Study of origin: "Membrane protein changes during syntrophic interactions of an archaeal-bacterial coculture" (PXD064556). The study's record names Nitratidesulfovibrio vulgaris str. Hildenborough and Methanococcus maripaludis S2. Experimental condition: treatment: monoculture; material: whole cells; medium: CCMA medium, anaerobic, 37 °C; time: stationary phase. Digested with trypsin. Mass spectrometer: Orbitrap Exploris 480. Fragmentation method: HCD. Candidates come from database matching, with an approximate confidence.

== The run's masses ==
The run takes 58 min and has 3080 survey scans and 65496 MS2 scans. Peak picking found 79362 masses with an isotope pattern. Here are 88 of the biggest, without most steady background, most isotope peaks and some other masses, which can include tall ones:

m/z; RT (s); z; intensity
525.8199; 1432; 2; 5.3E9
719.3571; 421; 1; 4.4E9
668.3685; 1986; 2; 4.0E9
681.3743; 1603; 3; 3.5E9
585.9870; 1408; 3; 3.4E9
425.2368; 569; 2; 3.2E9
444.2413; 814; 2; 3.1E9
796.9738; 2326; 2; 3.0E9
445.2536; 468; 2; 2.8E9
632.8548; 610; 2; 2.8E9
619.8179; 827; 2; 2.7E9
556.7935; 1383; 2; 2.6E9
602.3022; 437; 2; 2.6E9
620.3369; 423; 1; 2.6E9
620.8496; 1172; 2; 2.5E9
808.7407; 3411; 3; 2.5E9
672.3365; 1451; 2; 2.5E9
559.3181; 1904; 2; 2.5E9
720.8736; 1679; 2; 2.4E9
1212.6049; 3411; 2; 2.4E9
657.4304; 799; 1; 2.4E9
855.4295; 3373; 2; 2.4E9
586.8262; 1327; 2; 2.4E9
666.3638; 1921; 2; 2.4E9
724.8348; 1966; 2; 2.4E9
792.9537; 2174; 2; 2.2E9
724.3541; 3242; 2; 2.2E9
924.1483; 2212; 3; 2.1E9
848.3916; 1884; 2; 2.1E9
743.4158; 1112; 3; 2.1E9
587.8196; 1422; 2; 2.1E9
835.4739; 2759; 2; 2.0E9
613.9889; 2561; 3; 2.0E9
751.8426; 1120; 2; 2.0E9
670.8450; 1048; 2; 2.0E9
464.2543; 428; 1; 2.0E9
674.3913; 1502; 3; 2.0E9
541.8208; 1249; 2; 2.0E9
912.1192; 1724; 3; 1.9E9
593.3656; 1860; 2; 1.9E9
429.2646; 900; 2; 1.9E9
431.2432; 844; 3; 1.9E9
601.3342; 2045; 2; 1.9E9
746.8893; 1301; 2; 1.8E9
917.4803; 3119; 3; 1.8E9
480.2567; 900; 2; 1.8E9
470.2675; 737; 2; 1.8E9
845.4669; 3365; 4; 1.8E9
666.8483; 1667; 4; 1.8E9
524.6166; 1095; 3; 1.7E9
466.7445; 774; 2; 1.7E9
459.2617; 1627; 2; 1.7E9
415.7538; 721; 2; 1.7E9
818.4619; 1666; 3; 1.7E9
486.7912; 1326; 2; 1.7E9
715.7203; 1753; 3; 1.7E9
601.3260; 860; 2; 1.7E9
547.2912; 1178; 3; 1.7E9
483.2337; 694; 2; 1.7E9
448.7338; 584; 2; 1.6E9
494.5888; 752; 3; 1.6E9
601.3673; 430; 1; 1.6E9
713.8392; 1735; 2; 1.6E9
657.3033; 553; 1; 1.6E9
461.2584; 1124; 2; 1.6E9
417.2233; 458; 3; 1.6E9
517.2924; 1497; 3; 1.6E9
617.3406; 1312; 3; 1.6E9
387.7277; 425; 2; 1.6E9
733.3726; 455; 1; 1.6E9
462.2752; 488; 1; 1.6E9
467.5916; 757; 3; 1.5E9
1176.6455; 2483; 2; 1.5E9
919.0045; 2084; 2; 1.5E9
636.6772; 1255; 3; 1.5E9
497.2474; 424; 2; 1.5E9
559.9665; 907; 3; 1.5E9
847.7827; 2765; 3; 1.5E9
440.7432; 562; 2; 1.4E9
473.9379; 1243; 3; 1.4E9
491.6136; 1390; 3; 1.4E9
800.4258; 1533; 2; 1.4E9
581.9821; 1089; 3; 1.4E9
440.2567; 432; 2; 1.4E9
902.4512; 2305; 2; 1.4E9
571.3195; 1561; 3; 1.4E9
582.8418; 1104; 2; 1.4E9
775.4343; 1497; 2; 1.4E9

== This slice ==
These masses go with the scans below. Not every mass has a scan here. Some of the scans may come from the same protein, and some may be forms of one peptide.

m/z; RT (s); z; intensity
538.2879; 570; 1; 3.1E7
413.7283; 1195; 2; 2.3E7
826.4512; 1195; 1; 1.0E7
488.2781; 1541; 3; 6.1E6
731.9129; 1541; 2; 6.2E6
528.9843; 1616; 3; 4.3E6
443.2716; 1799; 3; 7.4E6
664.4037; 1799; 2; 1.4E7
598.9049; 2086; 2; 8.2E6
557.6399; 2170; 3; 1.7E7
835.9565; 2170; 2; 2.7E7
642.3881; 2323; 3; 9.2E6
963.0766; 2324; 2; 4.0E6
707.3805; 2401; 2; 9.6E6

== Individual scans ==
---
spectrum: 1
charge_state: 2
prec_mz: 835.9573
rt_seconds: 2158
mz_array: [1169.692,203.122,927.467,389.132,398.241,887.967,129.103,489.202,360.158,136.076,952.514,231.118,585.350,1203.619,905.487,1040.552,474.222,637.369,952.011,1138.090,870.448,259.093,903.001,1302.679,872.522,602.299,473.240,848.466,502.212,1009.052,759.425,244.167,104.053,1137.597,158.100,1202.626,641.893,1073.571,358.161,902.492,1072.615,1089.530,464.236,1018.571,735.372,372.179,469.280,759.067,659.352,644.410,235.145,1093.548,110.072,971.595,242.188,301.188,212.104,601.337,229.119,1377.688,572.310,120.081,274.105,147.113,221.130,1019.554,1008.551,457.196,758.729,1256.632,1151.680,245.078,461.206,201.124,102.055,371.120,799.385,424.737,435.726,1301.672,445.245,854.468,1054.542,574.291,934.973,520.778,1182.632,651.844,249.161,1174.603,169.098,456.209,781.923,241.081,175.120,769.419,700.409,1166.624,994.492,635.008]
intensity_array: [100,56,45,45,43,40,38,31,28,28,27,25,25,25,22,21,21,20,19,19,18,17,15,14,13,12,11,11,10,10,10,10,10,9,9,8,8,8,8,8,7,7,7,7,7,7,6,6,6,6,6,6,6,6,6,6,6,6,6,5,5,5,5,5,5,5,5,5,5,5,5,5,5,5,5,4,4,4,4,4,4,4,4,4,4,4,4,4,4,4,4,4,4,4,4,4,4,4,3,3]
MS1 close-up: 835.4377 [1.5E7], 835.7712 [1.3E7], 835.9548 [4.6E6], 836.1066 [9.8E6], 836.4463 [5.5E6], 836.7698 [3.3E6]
Candidate sequences:
#1 SGEDIPTVLDVLREK: 99%
Peak annotations: y10 at 1169.692, b4 at 389.132, y1-H2O at 129.103, y10++ at 585.350, a5 at 474.222, y7 at 872.522, b5 at 502.212, y11++ at 641.893, internal EDI at 358.161, y5 at 644.410, y8 at 971.595, b3 at 274.105, y1 at 147.113, y10-H2O at 1151.680, immonium E at 102.055, b4-H2O at 371.120, b8 at 799.385

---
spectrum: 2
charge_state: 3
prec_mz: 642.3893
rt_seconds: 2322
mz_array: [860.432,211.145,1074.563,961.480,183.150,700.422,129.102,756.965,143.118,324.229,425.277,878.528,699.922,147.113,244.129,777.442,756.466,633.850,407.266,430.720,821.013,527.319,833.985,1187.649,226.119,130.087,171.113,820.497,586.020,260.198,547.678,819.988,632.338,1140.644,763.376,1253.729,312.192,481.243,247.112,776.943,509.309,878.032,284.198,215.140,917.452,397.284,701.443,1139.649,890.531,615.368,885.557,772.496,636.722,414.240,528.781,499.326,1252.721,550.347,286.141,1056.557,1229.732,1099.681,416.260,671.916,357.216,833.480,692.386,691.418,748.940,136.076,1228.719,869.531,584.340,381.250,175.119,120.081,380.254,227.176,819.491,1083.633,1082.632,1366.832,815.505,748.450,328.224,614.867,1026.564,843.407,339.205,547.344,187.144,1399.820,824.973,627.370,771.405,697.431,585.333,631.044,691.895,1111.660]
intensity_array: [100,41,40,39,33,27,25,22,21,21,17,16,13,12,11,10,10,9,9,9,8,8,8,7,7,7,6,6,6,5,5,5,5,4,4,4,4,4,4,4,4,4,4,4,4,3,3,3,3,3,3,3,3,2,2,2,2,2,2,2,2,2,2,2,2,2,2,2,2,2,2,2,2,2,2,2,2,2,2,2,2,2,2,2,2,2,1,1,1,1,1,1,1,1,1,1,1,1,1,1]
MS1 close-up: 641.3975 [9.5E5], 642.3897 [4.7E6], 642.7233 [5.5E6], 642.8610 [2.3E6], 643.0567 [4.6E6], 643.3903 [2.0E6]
Candidate sequences:
#1 GIDKLGIETIIRENLLK: 99%
Peak annotations: y1-H2O at 129.102, a2 at 143.118, y12++ at 699.922, y1 at 147.113, y13++ at 756.466, b5 at 527.319, y1-NH3 at 130.087, b2 at 171.113, y14++ at 820.497, y2 at 260.198, b14++ at 776.943, b5-H2O at 509.309, y15++ at 878.032, y7 at 885.557, precursor-NH3+++ at 636.722, b4 at 414.240, a5 at 499.326, y9++ at 550.347, b3 at 286.141, y10 isotope at 1229.732, y9 at 1099.681, b15++ at 833.480, y12-NH3++ at 691.418, y10 at 1228.719, b6 at 584.340, y10++ at 614.867, y14+++ at 547.344, y3++ at 187.144, b15-NH3++ at 824.973, b7 at 697.431

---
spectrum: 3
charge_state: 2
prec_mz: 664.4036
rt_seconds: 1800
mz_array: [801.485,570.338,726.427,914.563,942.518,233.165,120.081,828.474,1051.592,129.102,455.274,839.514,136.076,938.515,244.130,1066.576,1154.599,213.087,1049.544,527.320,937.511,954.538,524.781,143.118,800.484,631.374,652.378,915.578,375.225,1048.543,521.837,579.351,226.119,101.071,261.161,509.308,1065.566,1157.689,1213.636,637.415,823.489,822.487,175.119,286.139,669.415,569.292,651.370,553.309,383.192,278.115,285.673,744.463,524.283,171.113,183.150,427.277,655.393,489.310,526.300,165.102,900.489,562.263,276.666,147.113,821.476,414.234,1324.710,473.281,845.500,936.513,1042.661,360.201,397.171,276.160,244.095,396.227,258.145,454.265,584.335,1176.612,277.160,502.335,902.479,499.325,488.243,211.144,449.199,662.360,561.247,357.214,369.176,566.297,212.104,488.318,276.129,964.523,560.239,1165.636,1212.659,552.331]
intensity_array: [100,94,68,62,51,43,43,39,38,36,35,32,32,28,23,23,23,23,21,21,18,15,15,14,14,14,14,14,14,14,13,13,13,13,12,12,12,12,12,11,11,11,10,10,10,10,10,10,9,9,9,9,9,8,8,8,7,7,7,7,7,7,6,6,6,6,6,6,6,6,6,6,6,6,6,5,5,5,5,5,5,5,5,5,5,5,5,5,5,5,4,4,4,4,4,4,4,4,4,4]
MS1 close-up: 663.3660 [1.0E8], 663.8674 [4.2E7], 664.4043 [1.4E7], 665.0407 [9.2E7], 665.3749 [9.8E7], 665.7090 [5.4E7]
Against scan 2, the neutral mass is about 597.35 Da lighter. The peaks in common include scan 2's b2, b3, b4, b5 and b6. Shifted by that mass, divided by the ion's charge: that scan's y9 to 502.335 (y4 here), y10 to 631.374 (y5 here), y15++ to 579.351 (y10++ here).
Candidate sequences:
#1 GIDKLGIETIIR: 99%
Peak annotations: y7 at 801.485, y10-H2O++ at 570.338, y8 at 914.563, b5 at 527.320, a2 at 143.118, y5 at 631.374, y9++ at 521.837, y10++ at 579.351, b5-H2O at 509.308, y10 at 1157.689, y1 at 175.119, b3 at 286.139, y6 at 744.463, b2 at 171.113, precursor-H2O++ at 655.393, b4 at 414.234, y9 at 1042.661, b4-H2O at 396.227, a3 at 258.145, b6 at 584.335, y4 at 502.335, a5 at 499.325, internal IDK at 357.214
Likely co-fragmented peptide: RQGIPLYNPDIGVPLGQR [z=3] - y3 at 360.201, b4 at 455.274, y4 at 473.281, y7 at 726.427, b7 at 828.474, y8 at 839.514, b8 at 942.518, y9 at 954.538, y10 at 1051.592, b10 at 1154.599, y11 at 1165.636, b12 at 1324.710

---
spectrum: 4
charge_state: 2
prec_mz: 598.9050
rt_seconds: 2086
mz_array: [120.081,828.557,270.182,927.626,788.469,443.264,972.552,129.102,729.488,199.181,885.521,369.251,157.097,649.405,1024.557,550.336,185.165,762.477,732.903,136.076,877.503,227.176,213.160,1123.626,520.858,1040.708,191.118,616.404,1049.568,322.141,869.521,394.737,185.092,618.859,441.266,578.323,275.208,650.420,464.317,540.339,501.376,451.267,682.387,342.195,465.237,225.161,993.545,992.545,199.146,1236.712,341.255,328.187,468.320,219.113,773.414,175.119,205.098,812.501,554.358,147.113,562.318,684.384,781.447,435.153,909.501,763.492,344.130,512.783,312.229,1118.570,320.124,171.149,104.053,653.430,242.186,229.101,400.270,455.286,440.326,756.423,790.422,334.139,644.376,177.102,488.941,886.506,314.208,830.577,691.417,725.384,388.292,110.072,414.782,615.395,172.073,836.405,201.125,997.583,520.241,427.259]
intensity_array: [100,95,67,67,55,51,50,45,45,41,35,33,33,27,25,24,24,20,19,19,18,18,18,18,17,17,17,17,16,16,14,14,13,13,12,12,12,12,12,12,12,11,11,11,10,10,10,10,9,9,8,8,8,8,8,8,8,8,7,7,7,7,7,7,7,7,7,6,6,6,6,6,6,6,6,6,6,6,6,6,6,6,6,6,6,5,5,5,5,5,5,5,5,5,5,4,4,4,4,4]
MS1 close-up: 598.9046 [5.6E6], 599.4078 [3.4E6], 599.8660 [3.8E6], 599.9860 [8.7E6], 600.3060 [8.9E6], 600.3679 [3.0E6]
Candidate sequences:
#1 GVIVVIDLLKK: 99%
Peak annotations: y7 at 828.557, b3 at 270.182, y8 at 927.626, a2 at 129.102, y6 at 729.488, b4 at 369.251, b2 at 157.097, y9++ at 520.858, y9 at 1040.708, y5 at 616.404, y2 at 275.208, y8++ at 464.317, y4 at 501.376, a4 at 341.255, internal VID at 328.187, b5 at 468.320, y1 at 147.113, internal VIV at 312.229, a3 at 242.186, internal IDLL at 455.286, a5 at 440.326, y3 at 388.292, y7++ at 414.782, internal VVID at 427.259
Likely co-fragmented peptide: FGDDLVVYIR [z=2] - y1 at 175.119, b2 at 205.098, b3 at 320.124, b4 at 435.153, y3 at 451.267, y4 at 550.336, y5 at 649.405, y8 at 992.545, y9 at 1049.568

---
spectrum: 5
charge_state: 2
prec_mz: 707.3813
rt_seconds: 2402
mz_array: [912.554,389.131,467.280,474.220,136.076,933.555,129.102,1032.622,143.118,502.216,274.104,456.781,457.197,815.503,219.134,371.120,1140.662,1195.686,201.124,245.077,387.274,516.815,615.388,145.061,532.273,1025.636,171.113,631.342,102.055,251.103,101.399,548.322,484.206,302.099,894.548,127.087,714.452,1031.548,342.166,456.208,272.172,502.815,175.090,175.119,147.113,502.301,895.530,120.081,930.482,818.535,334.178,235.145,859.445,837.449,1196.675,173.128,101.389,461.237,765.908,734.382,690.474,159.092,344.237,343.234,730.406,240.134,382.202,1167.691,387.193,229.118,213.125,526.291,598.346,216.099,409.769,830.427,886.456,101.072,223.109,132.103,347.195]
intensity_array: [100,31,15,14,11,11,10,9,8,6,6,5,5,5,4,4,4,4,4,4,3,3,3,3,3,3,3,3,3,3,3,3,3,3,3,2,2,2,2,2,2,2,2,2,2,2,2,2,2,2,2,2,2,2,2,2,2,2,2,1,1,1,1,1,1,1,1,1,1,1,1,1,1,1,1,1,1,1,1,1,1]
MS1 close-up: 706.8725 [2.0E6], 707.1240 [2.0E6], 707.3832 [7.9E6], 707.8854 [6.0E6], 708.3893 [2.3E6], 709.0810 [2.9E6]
Against scan 1, this peptide measures about 257.15 Da lighter. Shared peaks include that scan's b3, b4 and b5. Shifted by that mass, divided by the ion's charge: scan 1's y8 to 714.452 (y6 here), y10 to 912.554 (y8 here), y10++ to 456.781 (y8++ here).
Candidate sequences:
#1 SGEDIPTVLDVLR: 90%
Peak annotations: y8 at 912.554, b4 at 389.131, a5 at 474.220, b5 at 502.216, b3 at 274.104, y8++ at 456.781, y7 at 815.503, b4-H2O at 371.120, y10 at 1140.662, internal TV at 201.124, internal ED at 245.077, y3 at 387.274, y5 at 615.388, b2 at 145.061, y9 at 1025.636, immonium E at 102.055, b5-H2O at 484.206, internal GED at 302.099, y8-H2O at 894.548, y6 at 714.452, y1 at 175.119, y4 at 502.301, y8-NH3 at 895.530, internal TV-CO at 173.128, internal DI at 229.118, internal PTVLD at 526.291
Likely co-fragmented peptide: AVYVKFEISQELEEKTAEVVANAEK [z=4] - y1 at 147.113, b2 at 171.113, b3 at 334.178, y3 at 347.195, y4 at 461.237, y5 at 532.273, y6 at 631.342, y7 at 730.406, b7 at 837.449

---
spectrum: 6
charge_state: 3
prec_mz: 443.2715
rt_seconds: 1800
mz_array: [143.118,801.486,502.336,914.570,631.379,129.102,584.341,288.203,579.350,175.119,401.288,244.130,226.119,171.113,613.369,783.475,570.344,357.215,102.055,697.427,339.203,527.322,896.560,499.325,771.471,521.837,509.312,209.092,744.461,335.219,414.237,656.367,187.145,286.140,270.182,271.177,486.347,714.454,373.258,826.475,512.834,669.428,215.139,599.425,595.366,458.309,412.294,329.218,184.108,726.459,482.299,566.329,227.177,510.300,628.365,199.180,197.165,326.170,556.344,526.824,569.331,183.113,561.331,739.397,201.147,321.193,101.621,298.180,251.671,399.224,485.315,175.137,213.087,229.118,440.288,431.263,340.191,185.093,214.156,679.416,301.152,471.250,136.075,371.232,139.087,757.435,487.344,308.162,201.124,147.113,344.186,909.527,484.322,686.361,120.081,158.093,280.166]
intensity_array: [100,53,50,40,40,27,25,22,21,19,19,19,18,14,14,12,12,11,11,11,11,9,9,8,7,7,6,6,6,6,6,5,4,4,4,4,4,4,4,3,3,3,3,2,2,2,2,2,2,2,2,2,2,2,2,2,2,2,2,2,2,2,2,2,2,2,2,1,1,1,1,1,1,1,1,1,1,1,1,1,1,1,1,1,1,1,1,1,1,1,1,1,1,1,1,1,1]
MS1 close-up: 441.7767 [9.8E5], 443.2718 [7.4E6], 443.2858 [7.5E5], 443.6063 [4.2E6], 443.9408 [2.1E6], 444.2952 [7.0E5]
The same neutral mass as scan 3, in a different charge state and at about the same time. Recurring here: that scan's y1, y4, y5, y6, y7, y8, y9++ and y10++.
Candidate sequences:
#1 GIDKLGIETIIR: 99%
Peak annotations: a2 at 143.118, y7 at 801.486, y4 at 502.336, y8 at 914.570, y5 at 631.379, b6 at 584.341, y2 at 288.203, y10++ at 579.350, y1 at 175.119, y3 at 401.288, internal DK at 244.130, b2 at 171.113, y5-H2O at 613.369, y7-H2O at 783.475, y10-H2O++ at 570.344, internal IDK at 357.215, immonium E at 102.055, b7 at 697.427, b5 at 527.322, y8-H2O at 896.560, a5 at 499.325, y9++ at 521.837, b5-H2O at 509.312, y6 at 744.461, b4 at 414.237, internal TI-CO at 187.145, b3 at 286.140, y2-NH3 at 271.177, b8 at 826.475, y9-H2O++ at 512.834, a7 at 669.428, internal TI at 215.139, internal KLGI at 412.294, y6-H2O at 726.459, b6-H2O at 566.329, internal II at 227.177, internal II-CO at 199.180, a6 at 556.344, y3++ at 201.147, y4++ at 251.671, internal ID at 229.118, b7-H2O at 679.416, internal ID-CO at 201.124, y4-H2O at 484.322, y1-NH3 at 158.093

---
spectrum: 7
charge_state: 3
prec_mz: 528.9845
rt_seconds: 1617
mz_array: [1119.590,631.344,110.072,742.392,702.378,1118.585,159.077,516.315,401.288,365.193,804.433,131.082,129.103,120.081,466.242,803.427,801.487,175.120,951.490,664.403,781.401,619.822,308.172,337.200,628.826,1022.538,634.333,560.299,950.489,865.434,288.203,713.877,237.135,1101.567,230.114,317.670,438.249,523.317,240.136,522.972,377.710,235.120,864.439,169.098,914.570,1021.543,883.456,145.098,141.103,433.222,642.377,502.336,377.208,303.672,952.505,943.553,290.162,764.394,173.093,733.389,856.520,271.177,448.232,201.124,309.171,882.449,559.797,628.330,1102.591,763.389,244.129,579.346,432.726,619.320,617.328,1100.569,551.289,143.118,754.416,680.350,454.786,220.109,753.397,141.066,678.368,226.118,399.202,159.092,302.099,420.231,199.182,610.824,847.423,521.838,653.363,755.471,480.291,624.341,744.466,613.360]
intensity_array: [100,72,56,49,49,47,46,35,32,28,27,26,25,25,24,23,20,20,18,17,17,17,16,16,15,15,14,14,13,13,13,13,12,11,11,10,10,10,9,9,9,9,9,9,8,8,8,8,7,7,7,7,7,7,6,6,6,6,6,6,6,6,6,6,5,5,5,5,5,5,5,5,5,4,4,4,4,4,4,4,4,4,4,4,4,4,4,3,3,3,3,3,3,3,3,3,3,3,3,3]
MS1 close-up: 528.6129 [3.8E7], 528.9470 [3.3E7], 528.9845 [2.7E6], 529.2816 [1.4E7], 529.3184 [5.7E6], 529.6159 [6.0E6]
Against scan 6, this peptide measures about 257.14 Da heavier. Recurring here: that scan's y2, y3, y4, y6, y7, y8, y9++ and y10++.
Candidate sequences:
#1 EKGIDKLGIETIIR: 90%
Peak annotations: y3 at 401.288, y7 at 801.487, y1 at 175.120, y12++ at 664.403, y2 at 288.203, b2-H2O at 240.136, y8 at 914.570, y4 at 502.336, y2-NH3 at 271.177, y10++ at 579.346, y9++ at 521.838, b6-H2O at 653.363, y6 at 744.466
Likely co-fragmented peptide: TGAVHPAFTADDLIR [z=3] - b2 at 159.077, b3 at 230.114, b5 at 466.242, y4 at 516.315, y5 at 631.344, b7 at 634.333, y6 at 702.378, b8 at 781.401, y7 at 803.427, b9 at 882.449, y10 at 1118.585

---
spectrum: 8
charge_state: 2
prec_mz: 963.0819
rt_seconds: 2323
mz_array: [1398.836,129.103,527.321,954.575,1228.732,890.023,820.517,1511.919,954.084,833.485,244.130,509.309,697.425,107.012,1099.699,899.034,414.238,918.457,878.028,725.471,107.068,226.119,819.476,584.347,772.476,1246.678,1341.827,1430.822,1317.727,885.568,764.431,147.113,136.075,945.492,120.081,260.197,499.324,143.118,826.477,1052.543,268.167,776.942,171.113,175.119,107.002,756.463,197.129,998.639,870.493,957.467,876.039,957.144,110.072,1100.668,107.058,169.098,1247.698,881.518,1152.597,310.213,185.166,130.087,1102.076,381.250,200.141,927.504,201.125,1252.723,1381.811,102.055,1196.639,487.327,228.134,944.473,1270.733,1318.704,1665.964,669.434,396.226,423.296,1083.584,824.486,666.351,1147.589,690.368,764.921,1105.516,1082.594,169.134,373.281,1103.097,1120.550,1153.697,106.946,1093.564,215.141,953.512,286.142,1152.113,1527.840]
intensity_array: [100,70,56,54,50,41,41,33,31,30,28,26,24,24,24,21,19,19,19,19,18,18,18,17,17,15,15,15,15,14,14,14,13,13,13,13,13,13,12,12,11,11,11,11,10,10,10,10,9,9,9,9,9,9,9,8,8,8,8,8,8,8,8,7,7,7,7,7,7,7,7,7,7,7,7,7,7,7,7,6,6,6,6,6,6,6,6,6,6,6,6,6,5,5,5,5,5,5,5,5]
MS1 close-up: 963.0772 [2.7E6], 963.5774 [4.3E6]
The same neutral mass as scan 2, in a different charge state and at about the same time. Shared peaks include that scan's b15++, y1, y2, y7, y9, y10, y13++ and y15++.
Candidate sequences:
#1 GIDKLGIETIIRENLLK: 99%
Peak annotations: y12 at 1398.836, y1-H2O at 129.103, b5 at 527.321, precursor-NH3++ at 954.575, y10 at 1228.732, b16++ at 890.023, y14++ at 820.517, y13 at 1511.919, precursor-H2O++ at 954.084, b15++ at 833.485, internal DK at 244.130, b5-H2O at 509.309, b7 at 697.425, y9 at 1099.699, b4 at 414.238, y15++ at 878.028, b6 at 584.347, y6 at 772.476, y11 at 1341.827, y7 at 885.568, y1 at 147.113, y2 at 260.197, a5 at 499.324, a2 at 143.118, b8 at 826.477, b14++ at 776.942, b2 at 171.113, y13++ at 756.463, internal TI-H2O at 197.129, y8 at 998.639, b16-NH3++ at 881.518, y1-NH3 at 130.087, internal NL-CO at 200.141, b9 at 927.504, y12-NH3 at 1381.811, immonium E at 102.055, y4 at 487.327, internal NL at 228.134, b15 at 1665.964, a7 at 669.434, b4-H2O at 396.226, b15-H2O++ at 824.486, y3 at 373.281, b11 at 1153.697, internal TI at 215.141, b3 at 286.142

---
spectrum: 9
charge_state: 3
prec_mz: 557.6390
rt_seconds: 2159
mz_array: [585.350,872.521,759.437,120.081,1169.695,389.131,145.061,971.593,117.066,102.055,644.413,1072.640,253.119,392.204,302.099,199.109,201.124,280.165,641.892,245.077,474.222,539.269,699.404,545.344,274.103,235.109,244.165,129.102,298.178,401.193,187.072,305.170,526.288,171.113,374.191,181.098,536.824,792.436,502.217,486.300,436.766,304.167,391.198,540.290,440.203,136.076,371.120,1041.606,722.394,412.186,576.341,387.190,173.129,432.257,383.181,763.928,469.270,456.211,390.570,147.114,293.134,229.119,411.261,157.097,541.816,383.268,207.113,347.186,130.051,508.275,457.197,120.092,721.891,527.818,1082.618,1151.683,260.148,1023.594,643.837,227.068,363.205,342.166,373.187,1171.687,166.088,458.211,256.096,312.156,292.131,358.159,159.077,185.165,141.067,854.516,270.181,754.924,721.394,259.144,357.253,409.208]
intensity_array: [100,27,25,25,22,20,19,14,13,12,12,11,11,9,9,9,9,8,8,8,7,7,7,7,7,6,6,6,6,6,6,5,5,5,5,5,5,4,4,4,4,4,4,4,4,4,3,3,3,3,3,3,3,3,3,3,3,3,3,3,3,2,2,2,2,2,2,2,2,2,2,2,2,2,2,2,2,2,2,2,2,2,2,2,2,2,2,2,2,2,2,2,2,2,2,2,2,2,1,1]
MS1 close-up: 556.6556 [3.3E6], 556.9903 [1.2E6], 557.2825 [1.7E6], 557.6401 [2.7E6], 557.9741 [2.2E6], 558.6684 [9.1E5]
The same neutral mass as scan 1, in a different charge state and at about the same time. Shared peaks include that scan's b5, y1, y5, y7, y8, y10, y10++ and y11++.
Candidate sequences:
#1 SGEDIPTVLDVLREK: 99%
Peak annotations: y10++ at 585.350, y7 at 872.521, y6 at 759.437, y10 at 1169.695, b4 at 389.131, b2 at 145.061, y8 at 971.593, a2 at 117.066, immonium E at 102.055, y5 at 644.413, y9 at 1072.640, internal GED at 302.099, internal PT at 199.109, internal TV at 201.124, internal PTV-H2O at 280.165, y11++ at 641.892, internal ED at 245.077, a5 at 474.222, y12++ at 699.404, y4 at 545.344, b3 at 274.103, y1-H2O at 129.102, internal PTV at 298.178, internal GE at 187.072, internal PTVLD at 526.288, internal PT-CO at 171.113, internal PT-H2O at 181.098, y9++ at 536.824, y14++ at 792.436, b5 at 502.217, y8++ at 486.300, y7++ at 436.766, b4-H2O at 371.120, y10-H2O++ at 576.341, internal TV-CO at 173.129, y3 at 432.257, y13++ at 763.928, y1 at 147.114, internal DI at 229.119, internal IPTV at 411.261, y9-H2O++ at 527.818, y10-H2O at 1151.683, internal ED-H2O at 227.068, b3-H2O at 256.096, internal EDI at 358.159, internal GE-CO at 159.077, y7-H2O at 854.516, y13-H2O++ at 754.924

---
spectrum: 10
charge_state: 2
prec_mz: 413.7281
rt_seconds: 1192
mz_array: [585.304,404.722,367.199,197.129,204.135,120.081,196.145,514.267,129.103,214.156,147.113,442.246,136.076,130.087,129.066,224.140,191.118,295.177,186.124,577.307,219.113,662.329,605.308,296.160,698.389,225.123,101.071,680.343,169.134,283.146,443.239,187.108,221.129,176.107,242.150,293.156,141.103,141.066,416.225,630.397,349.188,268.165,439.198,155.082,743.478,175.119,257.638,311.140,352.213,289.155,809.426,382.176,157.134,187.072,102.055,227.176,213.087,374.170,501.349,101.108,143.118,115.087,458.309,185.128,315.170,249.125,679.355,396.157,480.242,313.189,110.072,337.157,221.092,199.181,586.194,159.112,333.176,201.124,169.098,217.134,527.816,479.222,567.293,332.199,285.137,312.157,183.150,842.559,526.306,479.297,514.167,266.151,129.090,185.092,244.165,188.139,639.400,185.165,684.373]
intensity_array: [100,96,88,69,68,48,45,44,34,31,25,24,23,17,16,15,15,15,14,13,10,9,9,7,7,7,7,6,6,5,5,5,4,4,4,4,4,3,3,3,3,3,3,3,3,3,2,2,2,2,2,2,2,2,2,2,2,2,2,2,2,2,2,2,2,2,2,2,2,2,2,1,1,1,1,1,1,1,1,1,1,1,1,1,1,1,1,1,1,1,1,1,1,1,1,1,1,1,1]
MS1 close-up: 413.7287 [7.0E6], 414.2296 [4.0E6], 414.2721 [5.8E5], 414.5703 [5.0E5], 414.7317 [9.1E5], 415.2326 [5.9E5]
Candidate sequences:
#1 QIAFYGK: 99%
Peak annotations: y5 at 585.304, precursor-H2O++ at 404.722, y3 at 367.199, y2 at 204.135, immonium F at 120.081, y4 at 514.267, y1-H2O at 129.103, a2 at 214.156, y1 at 147.113, b4-H2O at 442.246, immonium Y at 136.076, y1-NH3 at 130.087, b2-H2O at 224.140, internal AF-CO at 191.118, b3-H2O at 295.177, y2-H2O at 186.124, internal AF at 219.113, b6-H2O at 662.329, b5-H2O at 605.308, b3-NH3 at 296.160, y6 at 698.389, b2-NH3 at 225.123, a1 at 101.071, b6 at 680.343, internal FY-CO at 283.146, y2-NH3 at 187.108, b2 at 242.150, y5++ at 293.156, y3-H2O at 349.188, internal AFYG at 439.198, y4++ at 257.638, internal FY at 311.140, internal AFY at 382.176, internal IA-CO at 157.134, immonium K at 101.108, internal IA at 185.128, y4-NH3++ at 249.125, b3 at 313.189, internal YG at 221.092, internal IAF at 332.199

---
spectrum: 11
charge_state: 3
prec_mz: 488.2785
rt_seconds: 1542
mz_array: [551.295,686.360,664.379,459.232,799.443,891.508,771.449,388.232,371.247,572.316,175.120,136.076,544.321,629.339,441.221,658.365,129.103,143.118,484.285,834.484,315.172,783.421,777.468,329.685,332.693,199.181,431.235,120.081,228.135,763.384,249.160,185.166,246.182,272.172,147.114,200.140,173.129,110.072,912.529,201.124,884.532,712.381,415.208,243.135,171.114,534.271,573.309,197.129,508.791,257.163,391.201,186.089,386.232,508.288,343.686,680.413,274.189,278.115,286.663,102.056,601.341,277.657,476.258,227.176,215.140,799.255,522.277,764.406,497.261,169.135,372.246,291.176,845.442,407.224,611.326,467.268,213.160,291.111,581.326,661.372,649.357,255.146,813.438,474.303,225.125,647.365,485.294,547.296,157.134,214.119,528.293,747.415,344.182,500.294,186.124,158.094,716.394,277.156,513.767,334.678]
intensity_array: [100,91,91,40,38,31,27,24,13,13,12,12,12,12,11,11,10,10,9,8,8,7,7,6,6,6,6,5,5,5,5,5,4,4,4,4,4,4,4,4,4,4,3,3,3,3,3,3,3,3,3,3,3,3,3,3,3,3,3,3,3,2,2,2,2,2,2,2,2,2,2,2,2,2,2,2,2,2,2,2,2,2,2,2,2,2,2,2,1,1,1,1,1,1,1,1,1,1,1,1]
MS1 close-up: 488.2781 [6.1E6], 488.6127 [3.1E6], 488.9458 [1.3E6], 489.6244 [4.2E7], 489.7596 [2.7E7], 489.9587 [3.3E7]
Candidate sequences:
#1 RGGSTLGGIIYNVR: 99%
Peak annotations: y4 at 551.295, b8 at 686.360, y5 at 664.379, b5 at 459.232, b9 at 799.443, y8 at 891.508, a9 at 771.449, y3 at 388.232, b6 at 572.316, y1 at 175.120, immonium Y at 136.076, y10-H2O++ at 544.321, b7 at 629.339, b5-H2O at 441.221, a8 at 658.365, internal LG-CO at 143.118, y7 at 834.484, b7++ at 315.172, y6 at 777.468, y5++ at 332.693, internal II-CO at 199.181, a5 at 431.235, internal LGG at 228.135, internal IY-CO at 249.160, b10 at 912.529, a10 at 884.532, internal LG at 171.114, y4-NH3 at 534.271, internal TL-H2O at 197.129, y2-NH3 at 257.163, internal IYN at 391.201, b8++ at 343.686, y2 at 274.189, internal YN at 278.115, b6++ at 286.663, a7 at 601.341, b6-H2O++ at 277.657, internal II at 227.176, internal TL at 215.140, b7-H2O at 611.326, internal NV at 214.119, internal NV-CO at 186.124, y1-NH3 at 158.094, internal IY at 277.156, b8-H2O++ at 334.678

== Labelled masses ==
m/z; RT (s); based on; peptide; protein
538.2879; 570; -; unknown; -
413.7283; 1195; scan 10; QIAFYGK; nifH
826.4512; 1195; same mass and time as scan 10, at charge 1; QIAFYGK; nifH
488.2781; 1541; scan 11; RGGSTLGGIIYNVR; nifH
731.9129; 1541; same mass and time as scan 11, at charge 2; RGGSTLGGIIYNVR; nifH
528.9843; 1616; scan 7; EKGIDKLGIETIIR; nifH
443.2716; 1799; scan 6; GIDKLGIETIIR; nifH
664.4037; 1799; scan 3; GIDKLGIETIIR; nifH
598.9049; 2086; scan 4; GVIVVIDLLKK; nifH
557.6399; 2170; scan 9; SGEDIPTVLDVLREK; nifH
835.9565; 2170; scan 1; SGEDIPTVLDVLREK; nifH
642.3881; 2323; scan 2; GIDKLGIETIIRENLLK; nifH
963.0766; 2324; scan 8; GIDKLGIETIIRENLLK; nifH
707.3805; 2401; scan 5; SGEDIPTVLDVLR; nifH

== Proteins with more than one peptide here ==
- Scans 1, 2, 3, 4, 5, 6, 7, 8, 9, 10 and 11: 8 peptides of Nitrogenase iron protein (nifH, A0A7J9NMH6). These scans cover residues 3-9, 49-80, 110-120 and 184-197 of its 292 residues.